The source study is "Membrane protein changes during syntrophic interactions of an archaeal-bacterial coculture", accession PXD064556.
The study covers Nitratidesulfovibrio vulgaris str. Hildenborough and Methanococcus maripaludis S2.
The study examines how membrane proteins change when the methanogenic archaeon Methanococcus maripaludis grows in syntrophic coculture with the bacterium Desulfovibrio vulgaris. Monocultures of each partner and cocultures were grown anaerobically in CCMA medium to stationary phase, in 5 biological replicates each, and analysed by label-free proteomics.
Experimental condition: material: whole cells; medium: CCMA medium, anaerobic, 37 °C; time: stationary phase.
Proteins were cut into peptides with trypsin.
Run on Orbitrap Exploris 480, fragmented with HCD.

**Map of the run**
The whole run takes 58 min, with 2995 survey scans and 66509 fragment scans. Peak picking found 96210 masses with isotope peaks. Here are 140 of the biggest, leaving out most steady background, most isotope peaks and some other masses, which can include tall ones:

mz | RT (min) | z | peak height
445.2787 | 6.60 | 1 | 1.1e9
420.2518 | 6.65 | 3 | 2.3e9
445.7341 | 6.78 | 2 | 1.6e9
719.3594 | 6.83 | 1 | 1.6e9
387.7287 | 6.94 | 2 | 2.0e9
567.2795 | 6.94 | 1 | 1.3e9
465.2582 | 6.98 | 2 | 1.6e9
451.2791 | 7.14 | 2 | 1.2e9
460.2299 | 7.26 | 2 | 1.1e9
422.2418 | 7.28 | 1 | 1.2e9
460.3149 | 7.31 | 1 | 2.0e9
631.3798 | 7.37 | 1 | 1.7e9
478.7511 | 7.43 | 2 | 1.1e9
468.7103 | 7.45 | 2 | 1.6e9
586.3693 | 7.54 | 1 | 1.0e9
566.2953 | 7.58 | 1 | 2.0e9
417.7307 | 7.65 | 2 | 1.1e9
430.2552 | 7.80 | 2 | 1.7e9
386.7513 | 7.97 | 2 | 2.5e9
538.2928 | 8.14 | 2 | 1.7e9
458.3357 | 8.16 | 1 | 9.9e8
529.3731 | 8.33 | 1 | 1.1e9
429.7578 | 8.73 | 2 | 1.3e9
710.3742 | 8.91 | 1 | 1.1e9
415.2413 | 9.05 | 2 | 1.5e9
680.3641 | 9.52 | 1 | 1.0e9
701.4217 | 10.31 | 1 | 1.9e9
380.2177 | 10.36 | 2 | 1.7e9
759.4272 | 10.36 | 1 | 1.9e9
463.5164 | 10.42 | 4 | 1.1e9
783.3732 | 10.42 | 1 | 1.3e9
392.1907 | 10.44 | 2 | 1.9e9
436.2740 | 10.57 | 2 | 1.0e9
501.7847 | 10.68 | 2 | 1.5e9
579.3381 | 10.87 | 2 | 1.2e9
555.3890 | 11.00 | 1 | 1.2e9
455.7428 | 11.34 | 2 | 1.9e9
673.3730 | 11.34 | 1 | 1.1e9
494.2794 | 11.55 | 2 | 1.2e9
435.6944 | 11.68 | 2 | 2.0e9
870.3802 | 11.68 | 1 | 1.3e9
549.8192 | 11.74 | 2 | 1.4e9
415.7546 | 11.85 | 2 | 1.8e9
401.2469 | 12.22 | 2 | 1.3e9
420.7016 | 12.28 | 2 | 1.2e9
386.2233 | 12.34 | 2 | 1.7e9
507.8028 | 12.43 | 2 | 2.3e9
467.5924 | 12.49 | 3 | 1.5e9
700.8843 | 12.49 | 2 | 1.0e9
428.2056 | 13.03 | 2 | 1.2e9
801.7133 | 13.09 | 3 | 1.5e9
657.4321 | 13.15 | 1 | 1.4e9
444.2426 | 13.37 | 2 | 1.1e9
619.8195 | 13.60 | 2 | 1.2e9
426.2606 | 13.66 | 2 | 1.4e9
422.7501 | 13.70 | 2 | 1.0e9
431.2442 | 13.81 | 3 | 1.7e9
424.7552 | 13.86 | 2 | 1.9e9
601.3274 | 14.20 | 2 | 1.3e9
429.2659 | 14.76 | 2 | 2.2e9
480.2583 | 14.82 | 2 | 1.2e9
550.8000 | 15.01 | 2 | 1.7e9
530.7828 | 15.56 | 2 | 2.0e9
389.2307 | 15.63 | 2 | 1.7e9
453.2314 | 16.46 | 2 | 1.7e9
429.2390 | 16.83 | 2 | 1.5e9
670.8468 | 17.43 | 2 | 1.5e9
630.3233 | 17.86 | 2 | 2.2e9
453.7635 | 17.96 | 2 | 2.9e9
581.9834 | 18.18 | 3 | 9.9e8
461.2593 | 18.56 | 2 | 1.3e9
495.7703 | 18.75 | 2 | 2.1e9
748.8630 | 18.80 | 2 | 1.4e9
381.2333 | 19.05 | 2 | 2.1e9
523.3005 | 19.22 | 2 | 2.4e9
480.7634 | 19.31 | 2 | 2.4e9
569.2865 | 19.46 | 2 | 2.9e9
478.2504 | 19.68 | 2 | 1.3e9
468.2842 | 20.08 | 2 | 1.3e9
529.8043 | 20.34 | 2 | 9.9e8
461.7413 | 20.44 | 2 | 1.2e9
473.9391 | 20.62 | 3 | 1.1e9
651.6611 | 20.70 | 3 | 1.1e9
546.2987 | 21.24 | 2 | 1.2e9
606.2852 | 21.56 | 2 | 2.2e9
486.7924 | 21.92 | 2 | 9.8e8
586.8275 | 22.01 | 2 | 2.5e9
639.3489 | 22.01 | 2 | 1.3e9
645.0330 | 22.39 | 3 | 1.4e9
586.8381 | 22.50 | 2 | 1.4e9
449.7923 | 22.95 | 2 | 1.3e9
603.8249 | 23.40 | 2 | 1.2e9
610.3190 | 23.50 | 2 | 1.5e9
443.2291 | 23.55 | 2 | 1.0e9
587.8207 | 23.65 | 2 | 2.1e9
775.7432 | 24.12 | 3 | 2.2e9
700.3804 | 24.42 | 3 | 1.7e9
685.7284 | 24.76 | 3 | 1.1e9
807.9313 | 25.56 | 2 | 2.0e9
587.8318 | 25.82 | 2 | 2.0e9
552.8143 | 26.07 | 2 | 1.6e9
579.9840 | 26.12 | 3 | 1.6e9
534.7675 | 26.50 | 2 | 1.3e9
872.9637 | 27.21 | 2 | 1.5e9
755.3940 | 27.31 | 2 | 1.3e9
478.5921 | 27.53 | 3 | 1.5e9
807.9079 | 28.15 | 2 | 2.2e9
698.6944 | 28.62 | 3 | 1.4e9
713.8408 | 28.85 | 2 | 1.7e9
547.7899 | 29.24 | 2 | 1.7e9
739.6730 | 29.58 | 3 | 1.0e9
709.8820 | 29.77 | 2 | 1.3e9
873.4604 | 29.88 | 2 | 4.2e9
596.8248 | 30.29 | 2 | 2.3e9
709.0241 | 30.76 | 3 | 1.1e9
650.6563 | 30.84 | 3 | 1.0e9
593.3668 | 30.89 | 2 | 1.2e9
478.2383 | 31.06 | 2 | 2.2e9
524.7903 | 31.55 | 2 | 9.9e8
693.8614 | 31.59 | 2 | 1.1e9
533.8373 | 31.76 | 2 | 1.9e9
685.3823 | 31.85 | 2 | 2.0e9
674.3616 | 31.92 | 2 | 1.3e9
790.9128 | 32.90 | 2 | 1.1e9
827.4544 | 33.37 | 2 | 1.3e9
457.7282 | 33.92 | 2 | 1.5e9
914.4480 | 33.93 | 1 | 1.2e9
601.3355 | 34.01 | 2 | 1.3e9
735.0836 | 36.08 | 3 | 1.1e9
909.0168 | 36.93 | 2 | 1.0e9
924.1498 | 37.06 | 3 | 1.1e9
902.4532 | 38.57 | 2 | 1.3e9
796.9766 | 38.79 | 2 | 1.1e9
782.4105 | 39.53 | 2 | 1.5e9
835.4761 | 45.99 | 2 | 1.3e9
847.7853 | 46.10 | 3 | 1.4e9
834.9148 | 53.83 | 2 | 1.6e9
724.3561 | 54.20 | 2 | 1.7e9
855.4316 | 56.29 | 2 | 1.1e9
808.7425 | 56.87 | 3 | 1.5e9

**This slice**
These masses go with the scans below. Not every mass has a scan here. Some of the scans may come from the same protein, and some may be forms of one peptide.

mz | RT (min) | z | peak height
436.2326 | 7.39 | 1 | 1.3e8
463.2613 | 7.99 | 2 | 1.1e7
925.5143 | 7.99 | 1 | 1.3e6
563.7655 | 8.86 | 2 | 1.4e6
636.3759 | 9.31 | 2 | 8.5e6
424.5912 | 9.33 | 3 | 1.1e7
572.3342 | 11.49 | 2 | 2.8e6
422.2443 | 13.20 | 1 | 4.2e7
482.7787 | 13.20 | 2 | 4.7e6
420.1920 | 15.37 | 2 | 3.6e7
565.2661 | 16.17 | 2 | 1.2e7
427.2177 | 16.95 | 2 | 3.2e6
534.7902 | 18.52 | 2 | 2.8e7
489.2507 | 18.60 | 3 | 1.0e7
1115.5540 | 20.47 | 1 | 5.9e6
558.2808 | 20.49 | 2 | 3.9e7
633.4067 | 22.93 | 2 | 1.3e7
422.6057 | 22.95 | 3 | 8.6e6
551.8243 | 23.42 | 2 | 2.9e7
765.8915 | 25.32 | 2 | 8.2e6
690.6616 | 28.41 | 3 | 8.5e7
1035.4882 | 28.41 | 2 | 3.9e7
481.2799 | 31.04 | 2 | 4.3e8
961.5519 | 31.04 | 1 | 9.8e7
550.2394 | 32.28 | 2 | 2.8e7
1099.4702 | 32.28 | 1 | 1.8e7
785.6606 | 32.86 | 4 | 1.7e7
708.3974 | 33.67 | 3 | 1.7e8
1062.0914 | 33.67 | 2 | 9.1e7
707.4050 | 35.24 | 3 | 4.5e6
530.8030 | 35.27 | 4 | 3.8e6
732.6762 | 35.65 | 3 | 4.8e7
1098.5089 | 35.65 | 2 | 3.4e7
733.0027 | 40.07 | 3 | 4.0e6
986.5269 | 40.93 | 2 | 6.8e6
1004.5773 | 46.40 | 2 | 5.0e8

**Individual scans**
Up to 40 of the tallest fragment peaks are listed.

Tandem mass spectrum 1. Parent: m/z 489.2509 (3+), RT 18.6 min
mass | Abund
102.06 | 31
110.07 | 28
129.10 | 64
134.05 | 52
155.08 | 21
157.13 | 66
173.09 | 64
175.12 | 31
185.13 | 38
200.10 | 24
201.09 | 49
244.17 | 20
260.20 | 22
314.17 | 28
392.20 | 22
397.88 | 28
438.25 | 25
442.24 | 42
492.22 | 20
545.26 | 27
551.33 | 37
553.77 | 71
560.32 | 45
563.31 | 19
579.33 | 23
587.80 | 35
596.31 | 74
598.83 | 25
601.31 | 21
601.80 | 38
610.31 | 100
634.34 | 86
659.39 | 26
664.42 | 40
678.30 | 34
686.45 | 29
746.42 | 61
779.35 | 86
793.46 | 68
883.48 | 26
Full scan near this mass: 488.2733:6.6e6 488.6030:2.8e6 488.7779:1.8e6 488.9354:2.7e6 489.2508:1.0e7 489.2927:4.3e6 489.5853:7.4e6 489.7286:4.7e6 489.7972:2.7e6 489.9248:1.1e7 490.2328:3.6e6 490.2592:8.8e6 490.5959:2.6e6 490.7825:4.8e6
Assigned peaks: -
ID: unknown
Seems to contain ions of: ALELLGHPK (2+), giving 185.13 [b2], 244.17 [y2], 314.17 [b3], 438.25 [y4], 551.33 [y5], 664.42 [y6], 793.46 [y7]

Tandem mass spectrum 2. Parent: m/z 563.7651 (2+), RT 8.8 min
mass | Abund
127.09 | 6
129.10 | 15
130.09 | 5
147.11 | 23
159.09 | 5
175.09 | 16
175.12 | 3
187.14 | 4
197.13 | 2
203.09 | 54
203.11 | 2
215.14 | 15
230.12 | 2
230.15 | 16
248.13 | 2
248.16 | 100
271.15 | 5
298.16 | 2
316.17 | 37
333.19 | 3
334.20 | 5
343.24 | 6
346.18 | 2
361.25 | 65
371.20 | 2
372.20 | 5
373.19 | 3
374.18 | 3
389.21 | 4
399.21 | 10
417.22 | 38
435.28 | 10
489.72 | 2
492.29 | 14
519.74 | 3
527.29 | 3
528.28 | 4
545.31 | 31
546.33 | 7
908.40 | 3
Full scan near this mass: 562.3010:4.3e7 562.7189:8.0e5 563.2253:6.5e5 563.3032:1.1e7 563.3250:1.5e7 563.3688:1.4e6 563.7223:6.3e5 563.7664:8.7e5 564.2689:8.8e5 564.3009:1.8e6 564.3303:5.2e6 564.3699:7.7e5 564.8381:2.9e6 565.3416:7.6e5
Assigned peaks: -
ID: no peptide assigned

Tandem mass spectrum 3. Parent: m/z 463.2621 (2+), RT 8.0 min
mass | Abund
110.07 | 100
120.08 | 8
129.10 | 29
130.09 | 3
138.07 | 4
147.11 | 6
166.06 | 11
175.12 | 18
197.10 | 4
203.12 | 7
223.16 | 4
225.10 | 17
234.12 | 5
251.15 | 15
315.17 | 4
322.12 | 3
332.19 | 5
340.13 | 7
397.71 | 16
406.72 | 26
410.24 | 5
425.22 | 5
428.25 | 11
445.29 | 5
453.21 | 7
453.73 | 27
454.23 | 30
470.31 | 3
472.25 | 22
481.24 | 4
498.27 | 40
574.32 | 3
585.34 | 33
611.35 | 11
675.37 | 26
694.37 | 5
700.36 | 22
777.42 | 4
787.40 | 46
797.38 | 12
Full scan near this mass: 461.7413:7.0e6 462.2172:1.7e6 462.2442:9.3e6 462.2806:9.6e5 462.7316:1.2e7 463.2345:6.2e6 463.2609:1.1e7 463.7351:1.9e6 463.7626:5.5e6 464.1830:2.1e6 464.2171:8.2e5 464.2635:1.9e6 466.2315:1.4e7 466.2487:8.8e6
Assigned peaks: 147.11 [y1], 332.19 [y3], 574.32 [y5], 675.37 [y6], 406.72 [y7^2+], 251.15 [b2], 481.24 [b4], 129.10 [y1-18], 130.09 [y1-17], 315.17 [y3-17], 428.25 [y4-17], 397.71 [y7-18^2+], 223.16 [a2], 110.07 [H immonium]
ID: IHTEIGQK
Probability: 0.99

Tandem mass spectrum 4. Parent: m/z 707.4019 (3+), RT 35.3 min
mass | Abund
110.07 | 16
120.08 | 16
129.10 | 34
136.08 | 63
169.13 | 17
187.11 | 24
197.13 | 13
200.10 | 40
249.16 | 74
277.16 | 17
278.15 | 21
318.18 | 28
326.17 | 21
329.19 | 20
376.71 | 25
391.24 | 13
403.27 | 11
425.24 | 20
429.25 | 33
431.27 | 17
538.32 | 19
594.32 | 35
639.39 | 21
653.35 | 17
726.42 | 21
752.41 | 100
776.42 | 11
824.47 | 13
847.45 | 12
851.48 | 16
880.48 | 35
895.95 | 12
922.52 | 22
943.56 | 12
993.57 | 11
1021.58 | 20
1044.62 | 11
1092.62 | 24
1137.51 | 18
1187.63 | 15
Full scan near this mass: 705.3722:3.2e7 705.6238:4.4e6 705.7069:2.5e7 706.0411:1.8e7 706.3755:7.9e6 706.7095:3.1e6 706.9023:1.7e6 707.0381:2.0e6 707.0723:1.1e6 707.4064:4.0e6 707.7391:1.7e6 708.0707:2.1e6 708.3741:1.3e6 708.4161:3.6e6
Assigned peaks: 752.41 [y7], 376.71 [y7^2+], 851.48 [y8], 1021.58 [y10], 1092.62 [y11], 824.47 [y16^2+], 922.52 [y18^2+], 277.16 [b2], 129.10 [y1-18], 187.11 [y2-17], 249.16 [a2], 169.13 [PV-28 internal], 197.13 [PV internal], 326.17 [PVE internal], 425.24 [PVEV internal], 653.35 [PVEVID internal], 110.07 [H immonium], 136.08 [Y immonium]
ID: YIPVEVIDVAGLVPDAHKGK
Probability: 0.90

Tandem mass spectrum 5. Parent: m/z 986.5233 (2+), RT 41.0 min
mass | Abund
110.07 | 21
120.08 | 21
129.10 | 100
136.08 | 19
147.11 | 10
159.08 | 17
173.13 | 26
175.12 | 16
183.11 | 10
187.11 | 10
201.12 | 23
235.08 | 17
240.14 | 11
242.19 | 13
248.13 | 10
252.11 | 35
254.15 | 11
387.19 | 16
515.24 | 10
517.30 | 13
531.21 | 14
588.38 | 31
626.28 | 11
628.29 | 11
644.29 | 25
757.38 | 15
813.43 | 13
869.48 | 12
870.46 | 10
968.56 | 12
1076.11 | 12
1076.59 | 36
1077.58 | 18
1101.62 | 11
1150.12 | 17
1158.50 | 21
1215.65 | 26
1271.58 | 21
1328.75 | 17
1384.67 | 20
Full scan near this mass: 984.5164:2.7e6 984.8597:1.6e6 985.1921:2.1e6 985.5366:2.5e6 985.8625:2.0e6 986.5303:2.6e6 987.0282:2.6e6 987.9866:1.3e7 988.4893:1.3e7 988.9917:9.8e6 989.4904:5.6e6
Assigned peaks: 248.13 [y3], 588.38 [y6], 1101.62 [y11], 1215.65 [y12], 1328.75 [y13], 201.12 [b2], 387.19 [b4], 644.29 [b6], 757.38 [b7], 1158.50 [b11], 1271.58 [b12], 1384.67 [b13], 813.43 [b15^2+], 183.11 [b2-18], 254.15 [b3-18], 626.28 [b6-18], 173.13 [a2], 159.08 [SA internal], 187.11 [VS internal], 242.19 [IK internal]
ID: ISADQELNDGDIIKIVSAA
Probability: 0.99

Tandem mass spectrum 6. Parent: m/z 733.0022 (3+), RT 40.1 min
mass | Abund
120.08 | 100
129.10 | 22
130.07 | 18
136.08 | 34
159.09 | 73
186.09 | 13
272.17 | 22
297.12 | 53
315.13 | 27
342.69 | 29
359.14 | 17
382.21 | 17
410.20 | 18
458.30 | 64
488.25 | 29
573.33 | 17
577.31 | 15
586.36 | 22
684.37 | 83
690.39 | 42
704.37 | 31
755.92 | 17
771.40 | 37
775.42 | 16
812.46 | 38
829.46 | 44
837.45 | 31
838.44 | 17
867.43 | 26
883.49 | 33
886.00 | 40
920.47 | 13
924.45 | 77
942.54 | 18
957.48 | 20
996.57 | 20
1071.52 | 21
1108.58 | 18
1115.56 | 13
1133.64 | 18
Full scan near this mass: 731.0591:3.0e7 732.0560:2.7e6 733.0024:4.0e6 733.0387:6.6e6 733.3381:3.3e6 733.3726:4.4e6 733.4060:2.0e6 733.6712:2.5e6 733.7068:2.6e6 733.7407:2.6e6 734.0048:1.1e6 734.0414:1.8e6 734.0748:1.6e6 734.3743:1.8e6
Assigned peaks: 272.17 [y2], 488.25 [y4], 684.37 [y6], 342.69 [y6^2+], 771.40 [y7], 957.48 [y8], 1115.56 [y10], 359.14 [b3], 136.08 [Y immonium], 159.09 [W immonium]
ID: N(+0.98)GWYMWDKSAWSPVSEPR
Probability: 0.85

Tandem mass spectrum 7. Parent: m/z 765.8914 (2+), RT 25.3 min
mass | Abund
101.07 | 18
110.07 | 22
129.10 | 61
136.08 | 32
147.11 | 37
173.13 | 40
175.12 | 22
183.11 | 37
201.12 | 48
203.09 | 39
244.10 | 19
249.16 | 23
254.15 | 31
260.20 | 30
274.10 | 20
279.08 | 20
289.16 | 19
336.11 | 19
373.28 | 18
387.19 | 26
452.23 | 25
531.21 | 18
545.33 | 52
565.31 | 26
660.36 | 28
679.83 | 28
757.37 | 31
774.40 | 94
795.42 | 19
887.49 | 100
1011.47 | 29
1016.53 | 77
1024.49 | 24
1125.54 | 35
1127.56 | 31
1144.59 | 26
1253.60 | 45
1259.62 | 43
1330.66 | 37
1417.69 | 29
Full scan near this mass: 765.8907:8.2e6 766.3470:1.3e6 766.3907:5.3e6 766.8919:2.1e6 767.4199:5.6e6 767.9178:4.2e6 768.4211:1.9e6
Relative to scan 5, this peptide measures about 441.26 Da lighter. Recurring here: scan 5's b2 and b4. Moved by the same mass: that scan's y6 to 147.11 (y1 here), y11 to 660.36 (y6 here), y12 to 774.40 (y7 here), y13 to 887.49 (y8 here).
Assigned peaks: 147.11 [y1], 260.20 [y2], 373.28 [y3], 545.33 [y5], 660.36 [y6], 774.40 [y7], 887.49 [y8], 1016.53 [y9], 1144.59 [y10], 1259.62 [y11], 1330.66 [y12], 1417.69 [y13], 201.12 [b2], 387.19 [b4], 129.10 [y1-18], 1127.56 [y10-17], 183.11 [b2-18], 254.15 [b3-18], 173.13 [a2], 244.10 [DQ internal], 274.10 [SAD internal], 101.07 [Q immonium]
ID: ISADQELNDGDIIK
Probability: 0.99

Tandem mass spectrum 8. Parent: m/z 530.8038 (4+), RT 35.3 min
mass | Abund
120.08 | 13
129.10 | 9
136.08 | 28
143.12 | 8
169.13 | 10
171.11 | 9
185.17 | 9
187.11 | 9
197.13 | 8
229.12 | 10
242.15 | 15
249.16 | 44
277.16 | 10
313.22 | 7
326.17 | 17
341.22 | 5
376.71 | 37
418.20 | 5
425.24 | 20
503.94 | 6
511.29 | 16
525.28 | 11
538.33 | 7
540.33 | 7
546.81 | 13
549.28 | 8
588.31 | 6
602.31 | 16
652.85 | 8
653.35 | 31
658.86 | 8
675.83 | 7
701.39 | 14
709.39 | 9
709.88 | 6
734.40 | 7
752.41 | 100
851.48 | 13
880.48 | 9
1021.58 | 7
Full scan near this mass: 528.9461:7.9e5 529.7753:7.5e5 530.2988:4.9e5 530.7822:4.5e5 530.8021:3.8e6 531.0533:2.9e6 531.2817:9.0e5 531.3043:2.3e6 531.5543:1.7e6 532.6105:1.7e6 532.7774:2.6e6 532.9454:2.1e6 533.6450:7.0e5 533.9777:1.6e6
Same neutral mass as scan 4, at another charge and at about the same time. Recurring here: that scan's b2, y7, y7^2+, y8 and y10.
Assigned peaks: 540.33 [y5], 752.41 [y7], 376.71 [y7^2+], 851.48 [y8], 1021.58 [y10], 511.29 [y10^2+], 546.81 [y11^2+], 277.16 [b2], 602.31 [b5], 701.39 [b6], 129.10 [y1-18], 187.11 [y2-17], 734.40 [y7-18], 249.16 [a2], 143.12 [VA-28 internal], 169.13 [PV-28 internal], 171.11 [VA internal], 197.13 [PV internal], 229.12 [VE internal], 242.15 [AGL internal], 326.17 [PVE internal], 341.22 [VAGL internal], 425.24 [PVEV internal], 549.28 [PDAHK internal], 653.35 [PVEVID internal], 136.08 [Y immonium]
ID: YIPVEVIDVAGLVPDAHKGK
Probability: 0.90

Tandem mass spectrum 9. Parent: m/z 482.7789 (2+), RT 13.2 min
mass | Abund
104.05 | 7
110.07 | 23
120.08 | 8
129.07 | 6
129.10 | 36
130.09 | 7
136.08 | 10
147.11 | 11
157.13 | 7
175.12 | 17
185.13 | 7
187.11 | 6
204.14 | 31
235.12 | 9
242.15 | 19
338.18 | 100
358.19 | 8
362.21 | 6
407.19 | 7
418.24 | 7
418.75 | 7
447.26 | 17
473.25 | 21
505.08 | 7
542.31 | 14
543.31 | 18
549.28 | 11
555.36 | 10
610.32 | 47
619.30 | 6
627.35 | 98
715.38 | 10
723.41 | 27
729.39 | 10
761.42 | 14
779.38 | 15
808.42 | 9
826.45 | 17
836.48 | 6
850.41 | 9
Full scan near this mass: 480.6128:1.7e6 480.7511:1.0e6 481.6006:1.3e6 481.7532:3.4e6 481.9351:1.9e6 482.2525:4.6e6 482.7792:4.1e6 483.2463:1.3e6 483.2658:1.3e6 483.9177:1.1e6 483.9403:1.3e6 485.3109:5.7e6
Assigned peaks: 147.11 [y1], 204.14 [y2], 610.32 [y5], 723.41 [y6], 362.21 [y6^2+], 418.75 [y7^2+], 447.26 [y8^2+], 129.07 [b2], 242.15 [b3], 761.42 [b7], 129.10 [y1-18], 130.09 [y1-17], 187.11 [y2-17], 407.19 [KYD internal], 136.08 [Y immonium]
ID: AGLIKYDGK
Probability: 0.99

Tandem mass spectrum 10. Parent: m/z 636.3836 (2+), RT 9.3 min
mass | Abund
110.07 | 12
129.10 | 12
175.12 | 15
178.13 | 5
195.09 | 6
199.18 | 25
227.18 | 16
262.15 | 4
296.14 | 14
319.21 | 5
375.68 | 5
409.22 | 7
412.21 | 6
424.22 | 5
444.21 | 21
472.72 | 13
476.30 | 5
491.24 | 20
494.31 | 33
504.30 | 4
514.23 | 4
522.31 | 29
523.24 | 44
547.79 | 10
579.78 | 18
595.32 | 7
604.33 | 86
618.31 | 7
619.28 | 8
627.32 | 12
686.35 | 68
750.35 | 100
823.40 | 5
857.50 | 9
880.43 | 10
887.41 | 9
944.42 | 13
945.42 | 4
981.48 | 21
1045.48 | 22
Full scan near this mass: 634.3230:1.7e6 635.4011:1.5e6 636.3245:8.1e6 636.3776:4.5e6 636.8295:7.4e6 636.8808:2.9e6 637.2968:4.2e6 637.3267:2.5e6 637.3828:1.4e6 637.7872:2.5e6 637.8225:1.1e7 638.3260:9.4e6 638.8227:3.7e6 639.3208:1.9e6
Assigned peaks: 857.50 [y8], 129.10 [y1-18], 494.31 [b5-18]
ID: KASKPMIIAANK
Probability: 0.60
Likely interfering peptide: LLTGHPEM(+15.99)TTR (2+), giving 175.12 [y1], 227.18 [b2], 522.31 [b5], 750.35 [y6], 944.42 [y8], 1045.48 [y9]

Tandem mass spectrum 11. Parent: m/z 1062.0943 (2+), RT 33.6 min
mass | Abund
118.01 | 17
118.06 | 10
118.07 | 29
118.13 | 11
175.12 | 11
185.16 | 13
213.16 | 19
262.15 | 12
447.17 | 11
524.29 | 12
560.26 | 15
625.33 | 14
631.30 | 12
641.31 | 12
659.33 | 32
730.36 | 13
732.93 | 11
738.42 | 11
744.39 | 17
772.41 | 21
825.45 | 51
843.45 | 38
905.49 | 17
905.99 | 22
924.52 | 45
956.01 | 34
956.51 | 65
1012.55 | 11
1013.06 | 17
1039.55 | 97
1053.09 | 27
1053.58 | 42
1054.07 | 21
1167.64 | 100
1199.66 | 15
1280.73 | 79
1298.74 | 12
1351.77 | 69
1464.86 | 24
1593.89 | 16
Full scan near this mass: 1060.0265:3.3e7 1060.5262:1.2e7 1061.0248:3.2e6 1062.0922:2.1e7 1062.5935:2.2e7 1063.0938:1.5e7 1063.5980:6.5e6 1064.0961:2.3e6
Assigned peaks: 175.12 [y1], 262.15 [y2], 524.29 [y4], 625.33 [y5], 738.42 [y6], 825.45 [y7], 924.52 [y8], 1039.55 [y9], 1167.64 [y10], 1280.73 [y11], 1351.77 [y12], 1464.86 [y13], 732.93 [y13^2+], 1593.89 [y14], 905.49 [y16^2+], 956.01 [y17^2+], 1012.55 [y18^2+], 213.16 [b2], 659.33 [b6], 772.41 [b7], 843.45 [b8], 1199.66 [b11], 1298.74 [b12], 641.31 [b6-18], 185.16 [a2], 1053.09 [precursor-18^2+], 1053.58 [precursor-17^2+], 447.17 [TSEE internal], 905.99 [y16^2+ 13C], 956.51 [y17^2+ 13C], 1013.06 [y18^2+ 13C]
ID: VLTSEELALKDVSLTYVSR
Probability: 0.99

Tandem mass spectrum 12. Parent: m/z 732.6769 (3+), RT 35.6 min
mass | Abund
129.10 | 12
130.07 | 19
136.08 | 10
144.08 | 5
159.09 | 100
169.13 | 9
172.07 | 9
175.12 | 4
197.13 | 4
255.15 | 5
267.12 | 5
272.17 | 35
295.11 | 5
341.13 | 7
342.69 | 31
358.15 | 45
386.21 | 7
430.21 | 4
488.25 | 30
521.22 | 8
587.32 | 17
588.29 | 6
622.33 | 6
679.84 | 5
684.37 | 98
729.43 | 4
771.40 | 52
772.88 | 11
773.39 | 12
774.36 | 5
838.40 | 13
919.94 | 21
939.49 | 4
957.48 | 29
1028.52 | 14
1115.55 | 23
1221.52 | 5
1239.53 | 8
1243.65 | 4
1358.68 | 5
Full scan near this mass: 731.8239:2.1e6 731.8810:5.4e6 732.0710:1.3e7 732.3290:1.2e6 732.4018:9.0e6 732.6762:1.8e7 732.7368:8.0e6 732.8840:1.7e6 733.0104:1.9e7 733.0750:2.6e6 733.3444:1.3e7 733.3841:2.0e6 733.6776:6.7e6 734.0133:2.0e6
Relative to scan 6, this peptide measures about 0.98 Da lighter. Shared peaks include scan 6's y2, y4, y6, y6^2+, y7, y8 and y10. Shifted by that mass: scan 6's b3 to 358.15.
Assigned peaks: 175.12 [y1], 272.17 [y2], 488.25 [y4], 587.32 [y5], 684.37 [y6], 342.69 [y6^2+], 771.40 [y7], 386.21 [y7^2+], 957.48 [y8], 1028.52 [y9], 1115.55 [y10], 1243.65 [y11], 622.33 [y11^2+], 1358.68 [y12], 679.84 [y12^2+], 772.88 [y13^2+], 838.40 [y14^2+], 919.94 [y15^2+], 172.07 [b2], 358.15 [b3], 521.22 [b4], 1239.53 [b10], 255.15 [y2-17], 341.13 [b3-17], 1221.52 [b10-18], 144.08 [a2], 169.13 [PV-28 internal], 197.13 [PV internal], 267.12 [YM-28 internal], 295.11 [YM internal], 430.21 [WDK internal], 136.08 [Y immonium], 159.09 [W immonium], 773.39 [y13^2+ 13C]
ID: NGWYMWDKSAWSPVSEPR
Probability: 0.99

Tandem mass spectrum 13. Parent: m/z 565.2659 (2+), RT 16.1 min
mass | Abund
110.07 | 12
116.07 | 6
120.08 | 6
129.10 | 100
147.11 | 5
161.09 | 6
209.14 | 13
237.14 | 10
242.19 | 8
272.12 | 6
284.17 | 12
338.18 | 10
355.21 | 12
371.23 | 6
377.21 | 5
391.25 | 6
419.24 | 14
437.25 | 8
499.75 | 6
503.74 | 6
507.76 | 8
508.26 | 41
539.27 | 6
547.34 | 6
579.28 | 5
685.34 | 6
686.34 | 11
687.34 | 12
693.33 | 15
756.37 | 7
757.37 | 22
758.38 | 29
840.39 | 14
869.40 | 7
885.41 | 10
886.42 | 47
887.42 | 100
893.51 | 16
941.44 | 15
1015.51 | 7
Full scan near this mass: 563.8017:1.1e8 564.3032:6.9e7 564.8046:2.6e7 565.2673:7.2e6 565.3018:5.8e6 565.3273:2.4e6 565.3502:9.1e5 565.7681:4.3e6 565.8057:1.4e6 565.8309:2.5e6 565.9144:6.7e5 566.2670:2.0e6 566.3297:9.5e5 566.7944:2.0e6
Assigned peaks: 147.11 [y1], 377.21 [y3], 579.28 [y5], 693.33 [y6], 840.39 [y7], 941.44 [y8], 129.10 [y1-18], 272.12 [b3-18], 161.09 [a2], 120.08 [F immonium]
ID: STTFNAMTEK
Probability: 0.90
Likely interfering peptide: IKEAFAEYR (2+), giving 242.19 [b2], 338.18 [y2], 371.23 [b3], 685.34 [y5], 756.37 [y6], 885.41 [y7]

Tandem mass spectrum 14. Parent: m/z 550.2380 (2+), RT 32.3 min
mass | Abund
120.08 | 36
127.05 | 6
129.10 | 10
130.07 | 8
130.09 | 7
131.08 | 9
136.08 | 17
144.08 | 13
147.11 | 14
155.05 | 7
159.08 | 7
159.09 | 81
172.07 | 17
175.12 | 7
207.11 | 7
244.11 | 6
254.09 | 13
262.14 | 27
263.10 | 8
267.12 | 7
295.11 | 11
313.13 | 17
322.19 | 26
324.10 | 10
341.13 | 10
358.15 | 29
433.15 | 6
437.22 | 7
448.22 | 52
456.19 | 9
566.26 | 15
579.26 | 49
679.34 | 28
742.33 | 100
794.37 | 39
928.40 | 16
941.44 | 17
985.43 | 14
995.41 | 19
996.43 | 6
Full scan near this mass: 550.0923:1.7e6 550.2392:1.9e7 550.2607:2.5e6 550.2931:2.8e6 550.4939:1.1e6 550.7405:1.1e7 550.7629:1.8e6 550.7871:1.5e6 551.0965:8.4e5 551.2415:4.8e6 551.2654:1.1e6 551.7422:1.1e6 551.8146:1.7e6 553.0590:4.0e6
Assigned peaks: 147.11 [y1], 262.14 [y2], 448.22 [y3], 579.26 [y4], 742.33 [y5], 928.40 [y6], 985.43 [y7], 172.07 [b2], 358.15 [b3], 129.10 [y1-18], 130.09 [y1-17], 456.19 [y6-17^2+], 155.05 [b2-17], 341.13 [b3-17], 144.08 [a2], 267.12 [YM-28 internal], 295.11 [YM internal], 433.15 [MWD internal], 136.08 [Y immonium], 159.09 [W immonium]
ID: NGWYMWDK
Probability: 0.99

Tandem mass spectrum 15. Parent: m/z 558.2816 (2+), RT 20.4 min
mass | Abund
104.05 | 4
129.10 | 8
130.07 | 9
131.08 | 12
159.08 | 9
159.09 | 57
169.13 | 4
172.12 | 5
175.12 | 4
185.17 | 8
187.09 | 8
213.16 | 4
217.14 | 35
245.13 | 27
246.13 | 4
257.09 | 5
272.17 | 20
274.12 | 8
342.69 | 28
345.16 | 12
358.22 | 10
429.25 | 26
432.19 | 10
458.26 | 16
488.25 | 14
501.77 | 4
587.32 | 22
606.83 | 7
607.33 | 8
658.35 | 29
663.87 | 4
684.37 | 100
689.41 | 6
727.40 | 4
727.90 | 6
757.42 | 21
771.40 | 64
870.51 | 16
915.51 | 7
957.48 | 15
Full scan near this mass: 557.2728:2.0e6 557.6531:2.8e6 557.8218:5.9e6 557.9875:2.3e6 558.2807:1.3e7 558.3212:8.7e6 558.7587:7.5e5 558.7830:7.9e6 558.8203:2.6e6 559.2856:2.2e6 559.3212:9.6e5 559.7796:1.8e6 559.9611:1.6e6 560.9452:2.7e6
Compared with scan 12, this peptide measures about 1080.46 Da lighter. The peaks in common include that scan's y1, y2, y4, y5, y6, y6^2+, y7 and y8.
Assigned peaks: 175.12 [y1], 272.17 [y2], 488.25 [y4], 587.32 [y5], 684.37 [y6], 342.69 [y6^2+], 771.40 [y7], 957.48 [y8], 159.08 [b2], 345.16 [b3], 432.19 [b4], 131.08 [a2], 274.12 [WS internal], 159.09 [W immonium]
ID: SAWSPVSEPR
Probability: 0.99
Likely interfering peptide: MIIVAGTPGAGK (2+), giving 245.13 [b2], 358.22 [b3], 429.25 [y5], 658.35 [y8], 757.42 [y9], 870.51 [y10]

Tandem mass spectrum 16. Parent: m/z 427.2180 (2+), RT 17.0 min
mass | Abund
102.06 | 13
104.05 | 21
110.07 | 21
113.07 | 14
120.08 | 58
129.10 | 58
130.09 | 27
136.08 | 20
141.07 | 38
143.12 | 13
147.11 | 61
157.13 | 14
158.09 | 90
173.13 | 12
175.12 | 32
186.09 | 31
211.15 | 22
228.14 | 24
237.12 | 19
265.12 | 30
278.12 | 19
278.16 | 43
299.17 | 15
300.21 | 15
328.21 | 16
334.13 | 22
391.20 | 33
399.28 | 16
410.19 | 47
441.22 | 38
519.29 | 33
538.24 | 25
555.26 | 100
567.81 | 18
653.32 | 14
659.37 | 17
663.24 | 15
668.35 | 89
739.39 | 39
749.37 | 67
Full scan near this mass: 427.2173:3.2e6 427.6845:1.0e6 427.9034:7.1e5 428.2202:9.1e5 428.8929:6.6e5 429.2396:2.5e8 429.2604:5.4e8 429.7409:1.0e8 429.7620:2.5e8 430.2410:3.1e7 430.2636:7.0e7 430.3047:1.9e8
Assigned peaks: 147.11 [y1], 278.16 [y2], 441.22 [y3], 555.26 [y4], 668.35 [y5], 739.39 [y6], 186.09 [b2], 299.17 [b3], 129.10 [y1-18], 130.09 [y1-17], 538.24 [y4-17], 158.09 [a2], 228.14 [LN internal], 278.12 [NY internal], 391.20 [LNY internal], 104.05 [M immonium], 136.08 [Y immonium]
ID: NALNYMK
Probability: 0.99

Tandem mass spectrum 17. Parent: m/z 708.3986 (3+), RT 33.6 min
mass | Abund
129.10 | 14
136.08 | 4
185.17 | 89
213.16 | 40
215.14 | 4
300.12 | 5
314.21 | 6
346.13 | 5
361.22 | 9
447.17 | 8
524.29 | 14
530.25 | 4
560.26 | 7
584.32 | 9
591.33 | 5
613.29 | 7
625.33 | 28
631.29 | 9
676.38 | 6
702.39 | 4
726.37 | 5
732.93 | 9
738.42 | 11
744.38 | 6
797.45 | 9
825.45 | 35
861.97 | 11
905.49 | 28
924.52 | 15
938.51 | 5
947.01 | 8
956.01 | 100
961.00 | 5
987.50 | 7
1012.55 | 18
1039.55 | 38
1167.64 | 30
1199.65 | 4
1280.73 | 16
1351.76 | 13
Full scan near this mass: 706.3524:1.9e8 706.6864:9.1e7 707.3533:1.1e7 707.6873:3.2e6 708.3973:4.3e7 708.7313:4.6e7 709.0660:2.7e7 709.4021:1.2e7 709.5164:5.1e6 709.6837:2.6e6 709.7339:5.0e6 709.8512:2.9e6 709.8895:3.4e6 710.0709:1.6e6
The same neutral mass as scan 11, at another charge and at about the same time. Recurring here: scan 11's y9, y10, y11, y12, y13^2+, y16^2+, y17^2+ and y18^2+.
Assigned peaks: 361.22 [y3], 524.29 [y4], 625.33 [y5], 738.42 [y6], 825.45 [y7], 924.52 [y8], 1039.55 [y9], 1167.64 [y10], 584.32 [y10^2+], 1280.73 [y11], 1351.76 [y12], 676.38 [y12^2+], 732.93 [y13^2+], 797.45 [y14^2+], 861.97 [y15^2+], 905.49 [y16^2+], 956.01 [y17^2+], 1012.55 [y18^2+], 213.16 [b2], 314.21 [b3], 1199.65 [b11], 947.01 [y17-18^2+], 591.33 [b11-18^2+], 185.17 [a2], 702.39 [precursor-18^3+], 215.14 [LT internal], 346.13 [SEE internal], 447.17 [TSEE internal], 136.08 [Y immonium]
ID: VLTSEELALKDVSLTYVSR
Probability: 0.99

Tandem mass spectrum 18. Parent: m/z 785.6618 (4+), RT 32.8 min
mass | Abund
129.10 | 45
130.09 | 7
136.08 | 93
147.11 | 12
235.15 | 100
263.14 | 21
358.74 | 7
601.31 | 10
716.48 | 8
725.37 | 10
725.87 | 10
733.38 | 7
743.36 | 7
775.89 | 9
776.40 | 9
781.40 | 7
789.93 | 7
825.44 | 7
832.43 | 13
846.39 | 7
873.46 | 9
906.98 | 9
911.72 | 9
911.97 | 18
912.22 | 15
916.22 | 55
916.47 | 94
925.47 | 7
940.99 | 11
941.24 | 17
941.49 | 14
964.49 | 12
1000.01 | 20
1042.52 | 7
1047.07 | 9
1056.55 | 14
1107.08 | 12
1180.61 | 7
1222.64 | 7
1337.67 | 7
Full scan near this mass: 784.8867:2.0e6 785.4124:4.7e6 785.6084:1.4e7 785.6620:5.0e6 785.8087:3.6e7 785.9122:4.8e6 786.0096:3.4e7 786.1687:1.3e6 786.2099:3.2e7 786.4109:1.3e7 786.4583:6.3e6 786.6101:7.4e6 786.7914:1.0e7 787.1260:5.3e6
Assigned peaks: -
ID: no confident match

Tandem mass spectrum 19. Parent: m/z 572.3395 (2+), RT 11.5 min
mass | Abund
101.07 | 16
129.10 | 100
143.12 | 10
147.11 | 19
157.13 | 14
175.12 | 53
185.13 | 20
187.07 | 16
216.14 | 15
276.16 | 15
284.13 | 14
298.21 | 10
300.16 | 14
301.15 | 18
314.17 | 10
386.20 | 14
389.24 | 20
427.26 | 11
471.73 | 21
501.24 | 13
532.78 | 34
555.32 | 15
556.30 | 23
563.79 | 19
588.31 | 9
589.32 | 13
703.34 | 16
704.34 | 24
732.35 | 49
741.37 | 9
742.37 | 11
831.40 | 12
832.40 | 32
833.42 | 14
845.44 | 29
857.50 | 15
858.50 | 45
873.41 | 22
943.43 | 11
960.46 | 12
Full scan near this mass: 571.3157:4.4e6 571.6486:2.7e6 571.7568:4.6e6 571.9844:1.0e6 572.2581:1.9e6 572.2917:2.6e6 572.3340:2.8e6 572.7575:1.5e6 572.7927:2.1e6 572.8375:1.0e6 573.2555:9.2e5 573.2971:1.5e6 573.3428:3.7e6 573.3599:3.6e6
Assigned peaks: 147.11 [y1], 857.50 [y8], 129.10 [y1-18], 386.20 [y4-17]
ID: ASKPMIIAANK
Probability: 0.60

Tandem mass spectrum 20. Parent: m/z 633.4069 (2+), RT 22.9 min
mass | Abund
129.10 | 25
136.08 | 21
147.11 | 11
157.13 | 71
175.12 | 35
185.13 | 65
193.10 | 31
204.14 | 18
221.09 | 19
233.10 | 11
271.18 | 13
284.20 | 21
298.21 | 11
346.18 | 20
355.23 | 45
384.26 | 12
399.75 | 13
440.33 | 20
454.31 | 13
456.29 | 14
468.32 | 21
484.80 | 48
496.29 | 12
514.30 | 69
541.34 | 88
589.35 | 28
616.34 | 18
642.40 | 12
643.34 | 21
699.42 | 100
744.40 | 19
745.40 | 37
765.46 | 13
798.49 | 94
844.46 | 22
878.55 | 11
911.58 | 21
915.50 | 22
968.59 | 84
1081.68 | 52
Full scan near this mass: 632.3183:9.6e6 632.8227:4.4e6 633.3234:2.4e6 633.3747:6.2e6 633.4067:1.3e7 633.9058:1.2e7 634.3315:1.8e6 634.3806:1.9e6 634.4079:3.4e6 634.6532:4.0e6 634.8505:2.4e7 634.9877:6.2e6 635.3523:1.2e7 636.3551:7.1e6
Assigned peaks: 147.11 [y1], 204.14 [y2], 514.30 [y5], 642.40 [y6], 699.42 [y7], 798.49 [y8], 399.75 [y8^2+], 911.58 [y9], 456.29 [y9^2+], 968.59 [y10], 484.80 [y10^2+], 1081.68 [y11], 541.34 [y11^2+], 185.13 [b2], 298.21 [b3], 355.23 [b4], 468.32 [b5], 129.10 [y1-18], 157.13 [a2], 440.33 [a5], 284.20 [ILG internal]
ID: AILGLVGKPNVGK
Probability: 0.99

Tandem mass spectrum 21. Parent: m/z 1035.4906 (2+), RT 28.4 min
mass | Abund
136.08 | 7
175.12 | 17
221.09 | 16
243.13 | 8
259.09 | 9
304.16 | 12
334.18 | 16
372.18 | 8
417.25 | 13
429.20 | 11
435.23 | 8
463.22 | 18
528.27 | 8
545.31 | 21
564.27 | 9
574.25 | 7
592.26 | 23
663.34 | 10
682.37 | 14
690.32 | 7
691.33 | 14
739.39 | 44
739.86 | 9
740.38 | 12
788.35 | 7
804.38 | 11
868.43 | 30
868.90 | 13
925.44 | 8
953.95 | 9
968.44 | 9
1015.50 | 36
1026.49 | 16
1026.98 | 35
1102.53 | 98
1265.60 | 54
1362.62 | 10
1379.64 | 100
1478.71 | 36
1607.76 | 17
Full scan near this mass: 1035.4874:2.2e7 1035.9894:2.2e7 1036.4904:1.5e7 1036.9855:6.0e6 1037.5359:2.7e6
Assigned peaks: 175.12 [y1], 304.16 [y2], 417.25 [y3], 545.31 [y4], 682.37 [y5], 739.39 [y6], 868.43 [y7], 1015.50 [y8], 1102.53 [y9], 1265.60 [y10], 1379.64 [y11], 690.32 [y11^2+], 1478.71 [y12], 739.86 [y12^2+], 1607.76 [y13], 804.38 [y13^2+], 868.90 [y14^2+], 925.44 [y15^2+], 953.95 [y16^2+], 221.09 [b2], 334.18 [b3], 463.22 [b4], 592.26 [b5], 691.33 [b6], 968.44 [b8], 1362.62 [y11-17], 574.25 [b5-18], 788.35 [b7-17], 435.23 [a4], 564.27 [a5], 663.34 [a6], 1026.49 [precursor-18^2+], 1026.98 [precursor-17^2+], 243.13 [LE internal], 259.09 [EE internal], 372.18 [LEE internal], 429.20 [GLEE internal], 136.08 [Y immonium]
ID: YGLEEVNYSFEGHQIER
Probability: 0.99

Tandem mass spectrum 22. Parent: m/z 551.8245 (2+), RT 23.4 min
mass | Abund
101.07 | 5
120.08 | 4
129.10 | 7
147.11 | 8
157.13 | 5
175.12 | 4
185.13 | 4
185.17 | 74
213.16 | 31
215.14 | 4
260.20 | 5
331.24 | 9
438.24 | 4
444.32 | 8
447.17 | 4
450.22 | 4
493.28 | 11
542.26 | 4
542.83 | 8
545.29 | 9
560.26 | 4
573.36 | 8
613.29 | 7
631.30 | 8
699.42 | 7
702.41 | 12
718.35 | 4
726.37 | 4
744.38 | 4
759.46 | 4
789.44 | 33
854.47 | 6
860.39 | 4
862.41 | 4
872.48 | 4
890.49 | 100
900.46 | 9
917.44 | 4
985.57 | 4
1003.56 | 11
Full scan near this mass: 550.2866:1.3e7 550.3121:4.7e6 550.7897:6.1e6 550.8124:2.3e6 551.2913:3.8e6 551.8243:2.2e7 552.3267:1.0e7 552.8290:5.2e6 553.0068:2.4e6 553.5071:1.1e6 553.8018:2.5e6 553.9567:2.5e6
Compared with scan 11, the neutral mass is about 1020.54 Da lighter. Recurring here: scan 11's b2. Moved by the same mass: scan 11's y13 to 444.32 (y4 here), y14 to 573.36 (y5 here).
Assigned peaks: 147.11 [y1], 260.20 [y2], 331.24 [y3], 444.32 [y4], 573.36 [y5], 702.41 [y6], 789.44 [y7], 890.49 [y8], 213.16 [b2], 129.10 [y1-18], 872.48 [y8-18], 493.28 [y9-18^2+], 185.17 [a2], 157.13 [LA-28 internal], 185.13 [LA internal], 215.14 [LT internal], 447.17 [TSEE internal]
ID: VLTSEELALK
Probability: 0.99

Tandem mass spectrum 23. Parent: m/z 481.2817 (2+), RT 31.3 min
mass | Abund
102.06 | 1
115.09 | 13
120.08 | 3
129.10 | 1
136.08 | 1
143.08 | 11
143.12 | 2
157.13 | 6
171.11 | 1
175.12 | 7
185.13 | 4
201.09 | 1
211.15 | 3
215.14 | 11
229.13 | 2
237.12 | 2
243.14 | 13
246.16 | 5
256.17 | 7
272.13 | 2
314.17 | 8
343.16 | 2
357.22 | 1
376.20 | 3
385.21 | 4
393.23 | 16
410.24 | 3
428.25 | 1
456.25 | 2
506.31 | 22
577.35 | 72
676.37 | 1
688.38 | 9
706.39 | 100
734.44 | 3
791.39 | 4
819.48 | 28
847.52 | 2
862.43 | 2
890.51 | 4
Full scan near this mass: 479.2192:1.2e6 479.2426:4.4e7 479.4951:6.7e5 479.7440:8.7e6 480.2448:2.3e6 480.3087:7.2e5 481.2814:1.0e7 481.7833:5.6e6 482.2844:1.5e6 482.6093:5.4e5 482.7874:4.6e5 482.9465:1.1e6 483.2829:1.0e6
Assigned peaks: 175.12 [y1], 246.16 [y2], 393.23 [y3], 506.31 [y4], 577.35 [y5], 706.39 [y6], 819.48 [y7], 410.24 [y7^2+], 890.51 [y8], 143.08 [b2], 256.17 [b3], 385.21 [b4], 456.25 [b5], 229.13 [y2-17], 376.20 [y3-17], 688.38 [y6-18], 115.09 [a2], 357.22 [a4], 428.25 [a5], 157.13 [AI-28 internal], 185.13 [AI internal], 201.09 [EA internal], 215.14 [IE-28 internal], 243.14 [IE internal], 314.17 [AIE internal], 102.06 [E immonium], 120.08 [F immonium]
ID: AAIEALFAR
Probability: 0.99

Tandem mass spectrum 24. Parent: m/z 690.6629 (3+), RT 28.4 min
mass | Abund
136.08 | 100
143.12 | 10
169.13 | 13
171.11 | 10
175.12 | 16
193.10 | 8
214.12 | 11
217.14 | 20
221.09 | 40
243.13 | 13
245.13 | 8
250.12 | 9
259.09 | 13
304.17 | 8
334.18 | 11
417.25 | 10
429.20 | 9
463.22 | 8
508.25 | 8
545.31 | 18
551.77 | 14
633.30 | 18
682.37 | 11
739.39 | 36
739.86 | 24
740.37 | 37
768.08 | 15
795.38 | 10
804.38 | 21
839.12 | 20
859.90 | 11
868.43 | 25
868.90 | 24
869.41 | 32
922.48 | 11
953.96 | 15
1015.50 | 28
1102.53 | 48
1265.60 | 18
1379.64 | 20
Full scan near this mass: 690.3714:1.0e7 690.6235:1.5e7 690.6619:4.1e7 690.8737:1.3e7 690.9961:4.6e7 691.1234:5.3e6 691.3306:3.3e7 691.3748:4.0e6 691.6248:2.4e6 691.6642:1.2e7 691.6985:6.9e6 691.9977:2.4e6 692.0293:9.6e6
Same neutral mass as scan 21, at another charge and at about the same time. Recurring here: scan 21's y8, y9, y10, y11, y12^2+, y13^2+, y14^2+ and y16^2+.
Assigned peaks: 175.12 [y1], 304.17 [y2], 417.25 [y3], 545.31 [y4], 682.37 [y5], 739.39 [y6], 868.43 [y7], 1015.50 [y8], 508.25 [y8^2+], 1102.53 [y9], 551.77 [y9^2+], 1265.60 [y10], 633.30 [y10^2+], 1379.64 [y11], 739.86 [y12^2+], 804.38 [y13^2+], 868.90 [y14^2+], 953.96 [y16^2+], 221.09 [b2], 334.18 [b3], 463.22 [b4], 795.38 [y13-18^2+], 859.90 [y14-18^2+], 193.10 [a2], 143.12 [GL-28 internal], 171.11 [GL internal], 214.12 [VN internal], 243.13 [LE internal], 259.09 [EE internal], 429.20 [GLEE internal], 136.08 [Y immonium], 869.41 [y14^2+ 13C]
ID: YGLEEVNYSFEGHQIER
Probability: 0.99

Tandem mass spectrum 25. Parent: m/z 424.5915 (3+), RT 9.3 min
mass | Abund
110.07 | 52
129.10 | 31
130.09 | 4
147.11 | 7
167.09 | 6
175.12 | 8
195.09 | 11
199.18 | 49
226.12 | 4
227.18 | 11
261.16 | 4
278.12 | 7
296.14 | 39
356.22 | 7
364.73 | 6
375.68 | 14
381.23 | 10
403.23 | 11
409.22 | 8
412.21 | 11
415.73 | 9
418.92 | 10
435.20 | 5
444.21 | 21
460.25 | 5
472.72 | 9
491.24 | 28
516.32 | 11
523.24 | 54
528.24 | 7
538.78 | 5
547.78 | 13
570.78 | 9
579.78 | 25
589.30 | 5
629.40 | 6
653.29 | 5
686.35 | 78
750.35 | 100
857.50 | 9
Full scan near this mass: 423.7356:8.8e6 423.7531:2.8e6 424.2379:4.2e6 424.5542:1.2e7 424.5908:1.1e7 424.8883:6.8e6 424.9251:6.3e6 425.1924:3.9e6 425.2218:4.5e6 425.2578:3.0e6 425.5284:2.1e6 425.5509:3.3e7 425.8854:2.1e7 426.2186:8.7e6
Assigned peaks: 147.11 [y1], 261.16 [y2], 403.23 [y4], 516.32 [y5], 629.40 [y6], 857.50 [y8], 129.10 [y1-18], 130.09 [y1-17], 418.92 [precursor-17^3+]
ID: KASKPMIIAANK
Probability: 0.90

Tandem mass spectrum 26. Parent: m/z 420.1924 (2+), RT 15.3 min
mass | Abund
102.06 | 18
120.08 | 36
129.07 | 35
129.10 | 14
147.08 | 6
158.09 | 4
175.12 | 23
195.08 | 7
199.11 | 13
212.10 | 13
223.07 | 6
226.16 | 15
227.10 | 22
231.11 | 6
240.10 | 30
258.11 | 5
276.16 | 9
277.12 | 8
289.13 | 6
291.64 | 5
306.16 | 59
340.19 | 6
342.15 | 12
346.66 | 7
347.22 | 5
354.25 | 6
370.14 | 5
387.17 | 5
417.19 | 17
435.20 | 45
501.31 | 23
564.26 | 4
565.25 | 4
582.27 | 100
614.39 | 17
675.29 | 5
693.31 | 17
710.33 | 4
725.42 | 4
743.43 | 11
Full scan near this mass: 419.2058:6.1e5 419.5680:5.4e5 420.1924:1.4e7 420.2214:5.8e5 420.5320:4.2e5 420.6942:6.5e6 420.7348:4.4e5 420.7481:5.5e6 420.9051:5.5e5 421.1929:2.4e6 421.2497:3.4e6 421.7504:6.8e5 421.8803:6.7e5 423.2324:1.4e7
Assigned peaks: -
ID: unidentified

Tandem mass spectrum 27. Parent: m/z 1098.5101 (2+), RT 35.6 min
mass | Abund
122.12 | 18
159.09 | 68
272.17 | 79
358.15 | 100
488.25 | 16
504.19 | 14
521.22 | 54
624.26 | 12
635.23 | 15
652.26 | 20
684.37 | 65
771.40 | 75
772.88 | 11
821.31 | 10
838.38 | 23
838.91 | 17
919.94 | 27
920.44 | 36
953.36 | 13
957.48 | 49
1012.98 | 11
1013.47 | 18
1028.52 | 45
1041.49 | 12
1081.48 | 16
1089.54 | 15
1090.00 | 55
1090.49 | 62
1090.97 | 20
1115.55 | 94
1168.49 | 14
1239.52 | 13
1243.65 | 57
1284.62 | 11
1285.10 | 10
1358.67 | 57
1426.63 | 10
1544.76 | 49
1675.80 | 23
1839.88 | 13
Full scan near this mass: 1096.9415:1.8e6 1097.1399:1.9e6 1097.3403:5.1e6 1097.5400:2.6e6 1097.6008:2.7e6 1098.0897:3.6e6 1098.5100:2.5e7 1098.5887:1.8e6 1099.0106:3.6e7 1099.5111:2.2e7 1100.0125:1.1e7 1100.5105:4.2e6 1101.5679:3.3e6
Same neutral mass as scan 12, in a different charge state and at about the same time. The peaks in common include scan 12's y7, y8, y9, y10, y11, y12, y13^2+ and y15^2+.
Assigned peaks: 272.17 [y2], 488.25 [y4], 684.37 [y6], 771.40 [y7], 957.48 [y8], 1028.52 [y9], 1115.55 [y10], 1243.65 [y11], 1358.67 [y12], 1544.76 [y13], 772.88 [y13^2+], 1675.80 [y14], 919.94 [y15^2+], 1012.98 [y16^2+], 1041.49 [y17^2+], 358.15 [b3], 521.22 [b4], 652.26 [b5], 953.36 [b7], 1168.49 [b9], 1239.52 [b10], 504.19 [b4-17], 635.23 [b5-17], 821.31 [b6-17], 624.26 [a5], 159.09 [W immonium], 920.44 [y15^2+ 13C], 1013.47 [y16^2+ 13C]
ID: NGWYMWDKSAWSPVSEPR
Probability: 0.99

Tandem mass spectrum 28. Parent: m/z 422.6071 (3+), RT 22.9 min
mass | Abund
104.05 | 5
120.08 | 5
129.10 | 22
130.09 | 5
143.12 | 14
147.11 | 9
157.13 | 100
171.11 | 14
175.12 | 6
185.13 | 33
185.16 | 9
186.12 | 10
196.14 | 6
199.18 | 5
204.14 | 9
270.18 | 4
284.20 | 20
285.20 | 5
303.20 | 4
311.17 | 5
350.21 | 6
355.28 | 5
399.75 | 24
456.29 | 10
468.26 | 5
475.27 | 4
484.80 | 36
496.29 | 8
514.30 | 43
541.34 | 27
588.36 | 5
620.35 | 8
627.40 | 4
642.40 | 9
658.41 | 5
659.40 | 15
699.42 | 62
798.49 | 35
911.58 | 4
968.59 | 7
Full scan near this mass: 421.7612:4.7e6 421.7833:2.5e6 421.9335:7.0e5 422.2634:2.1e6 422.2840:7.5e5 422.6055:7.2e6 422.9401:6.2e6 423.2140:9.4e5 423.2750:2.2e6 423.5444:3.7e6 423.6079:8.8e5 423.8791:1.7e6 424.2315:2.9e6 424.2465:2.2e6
The same neutral mass as scan 20, in a different charge state and at about the same time. Shared peaks include that scan's y7, y8, y8^2+, y9, y9^2+, y10, y10^2+ and y11^2+.
Assigned peaks: 147.11 [y1], 204.14 [y2], 303.20 [y3], 514.30 [y5], 642.40 [y6], 699.42 [y7], 350.21 [y7^2+], 798.49 [y8], 399.75 [y8^2+], 911.58 [y9], 456.29 [y9^2+], 968.59 [y10], 484.80 [y10^2+], 541.34 [y11^2+], 185.13 [b2], 129.10 [y1-18], 130.09 [y1-17], 186.12 [y2-18], 157.13 [a2], 143.12 [LG-28 internal], 171.11 [LG internal], 270.18 [GLV internal], 284.20 [ILG internal], 311.17 [PNV internal]
ID: AILGLVGKPNVGK
Probability: 0.99

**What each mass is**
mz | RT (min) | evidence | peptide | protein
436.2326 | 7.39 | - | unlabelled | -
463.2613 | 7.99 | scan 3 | IHTEIGQK | GTP1/OBG family:ATP/GTP-binding site motif A (P-loop):TGS domain (Q6LY69)
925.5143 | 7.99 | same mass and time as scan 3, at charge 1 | IHTEIGQK | GTP1/OBG family:ATP/GTP-binding site motif A (P-loop):TGS domain (Q6LY69)
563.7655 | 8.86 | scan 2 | unlabelled | -
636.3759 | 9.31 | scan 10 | KASKPMIIAANK (uncertain) | GTP1/OBG family:ATP/GTP-binding site motif A (P-loop):TGS domain (Q6LY69), if the peptide is right
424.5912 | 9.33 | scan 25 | KASKPMIIAANK | GTP1/OBG family:ATP/GTP-binding site motif A (P-loop):TGS domain (Q6LY69)
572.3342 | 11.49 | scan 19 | ASKPMIIAANK (uncertain) | GTP1/OBG family:ATP/GTP-binding site motif A (P-loop):TGS domain (Q6LY69), if the peptide is right
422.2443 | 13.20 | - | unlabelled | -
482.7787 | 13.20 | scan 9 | AGLIKYDGK | GTP1/OBG family:ATP/GTP-binding site motif A (P-loop):TGS domain (Q6LY69)
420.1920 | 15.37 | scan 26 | unlabelled | -
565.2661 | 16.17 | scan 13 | STTFNAMTEK | GTP1/OBG family:ATP/GTP-binding site motif A (P-loop):TGS domain (Q6LY69)
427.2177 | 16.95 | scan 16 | NALNYMK | GTP1/OBG family:ATP/GTP-binding site motif A (P-loop):TGS domain (Q6LY69)
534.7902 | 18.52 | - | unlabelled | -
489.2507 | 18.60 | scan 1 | unlabelled | -
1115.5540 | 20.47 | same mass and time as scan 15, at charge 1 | SAWSPVSEPR | Uncharacterized protein (Q729C4)
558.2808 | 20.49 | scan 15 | SAWSPVSEPR | Uncharacterized protein (Q729C4)
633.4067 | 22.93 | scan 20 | AILGLVGKPNVGK | GTP1/OBG family:ATP/GTP-binding site motif A (P-loop):TGS domain (Q6LY69)
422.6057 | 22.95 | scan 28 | AILGLVGKPNVGK | GTP1/OBG family:ATP/GTP-binding site motif A (P-loop):TGS domain (Q6LY69)
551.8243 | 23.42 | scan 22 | VLTSEELALK | Uncharacterized protein (Q729C4)
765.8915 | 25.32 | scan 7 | ISADQELNDGDIIK | GTP1/OBG family:ATP/GTP-binding site motif A (P-loop):TGS domain (Q6LY69)
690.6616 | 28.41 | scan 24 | YGLEEVNYSFEGHQIER | Uncharacterized protein (Q729C4)
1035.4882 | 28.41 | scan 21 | YGLEEVNYSFEGHQIER | Uncharacterized protein (Q729C4)
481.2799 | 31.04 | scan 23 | AAIEALFAR | Uncharacterized protein (Q729C4)
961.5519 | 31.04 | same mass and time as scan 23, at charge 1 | AAIEALFAR | Uncharacterized protein (Q729C4)
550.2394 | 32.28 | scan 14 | NGWYMWDK | Uncharacterized protein (Q729C4)
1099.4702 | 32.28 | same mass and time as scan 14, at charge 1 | NGWYMWDK | Uncharacterized protein (Q729C4)
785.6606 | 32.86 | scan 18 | unlabelled | -
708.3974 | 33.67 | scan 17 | VLTSEELALKDVSLTYVSR | Uncharacterized protein (Q729C4)
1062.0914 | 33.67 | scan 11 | VLTSEELALKDVSLTYVSR | Uncharacterized protein (Q729C4)
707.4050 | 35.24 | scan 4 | YIPVEVIDVAGLVPDAHKGK | GTP1/OBG family:ATP/GTP-binding site motif A (P-loop):TGS domain (Q6LY69)
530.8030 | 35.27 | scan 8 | YIPVEVIDVAGLVPDAHKGK | GTP1/OBG family:ATP/GTP-binding site motif A (P-loop):TGS domain (Q6LY69)
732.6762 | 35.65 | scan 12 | NGWYMWDKSAWSPVSEPR | Uncharacterized protein (Q729C4)
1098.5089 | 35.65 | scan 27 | NGWYMWDKSAWSPVSEPR | Uncharacterized protein (Q729C4)
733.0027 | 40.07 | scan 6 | N(+0.98)GWYMWDKSAWSPVSEPR | Uncharacterized protein (Q729C4)
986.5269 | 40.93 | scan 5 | ISADQELNDGDIIKIVSAA | GTP1/OBG family:ATP/GTP-binding site motif A (P-loop):TGS domain (Q6LY69)
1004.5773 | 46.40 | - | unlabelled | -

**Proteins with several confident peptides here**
- Scans 3, 4, 5, 7, 8, 9, 13, 16, 20, 25 and 28: 9 peptides of GTP1/OBG family:ATP/GTP-binding site motif A (P-loop):TGS domain (MMP1122, Q6LY69, Methanococcus maripaludis). These scans cover residues 2-24, 71-90, 210-221, 260-268, 284-290, 354-361 and 374-392 of its 392 residues. Scans 10 and 19 may belong here too.
- Scans 6, 11, 12, 14, 15, 17, 21, 22, 23, 24 and 27: 7 peptides of Uncharacterized protein (DVU_2427, Q729C4, Nitratidesulfovibrio vulgaris). These scans cover residues 57-73, 79-97, 164-181 and 201-209 of its 213 residues.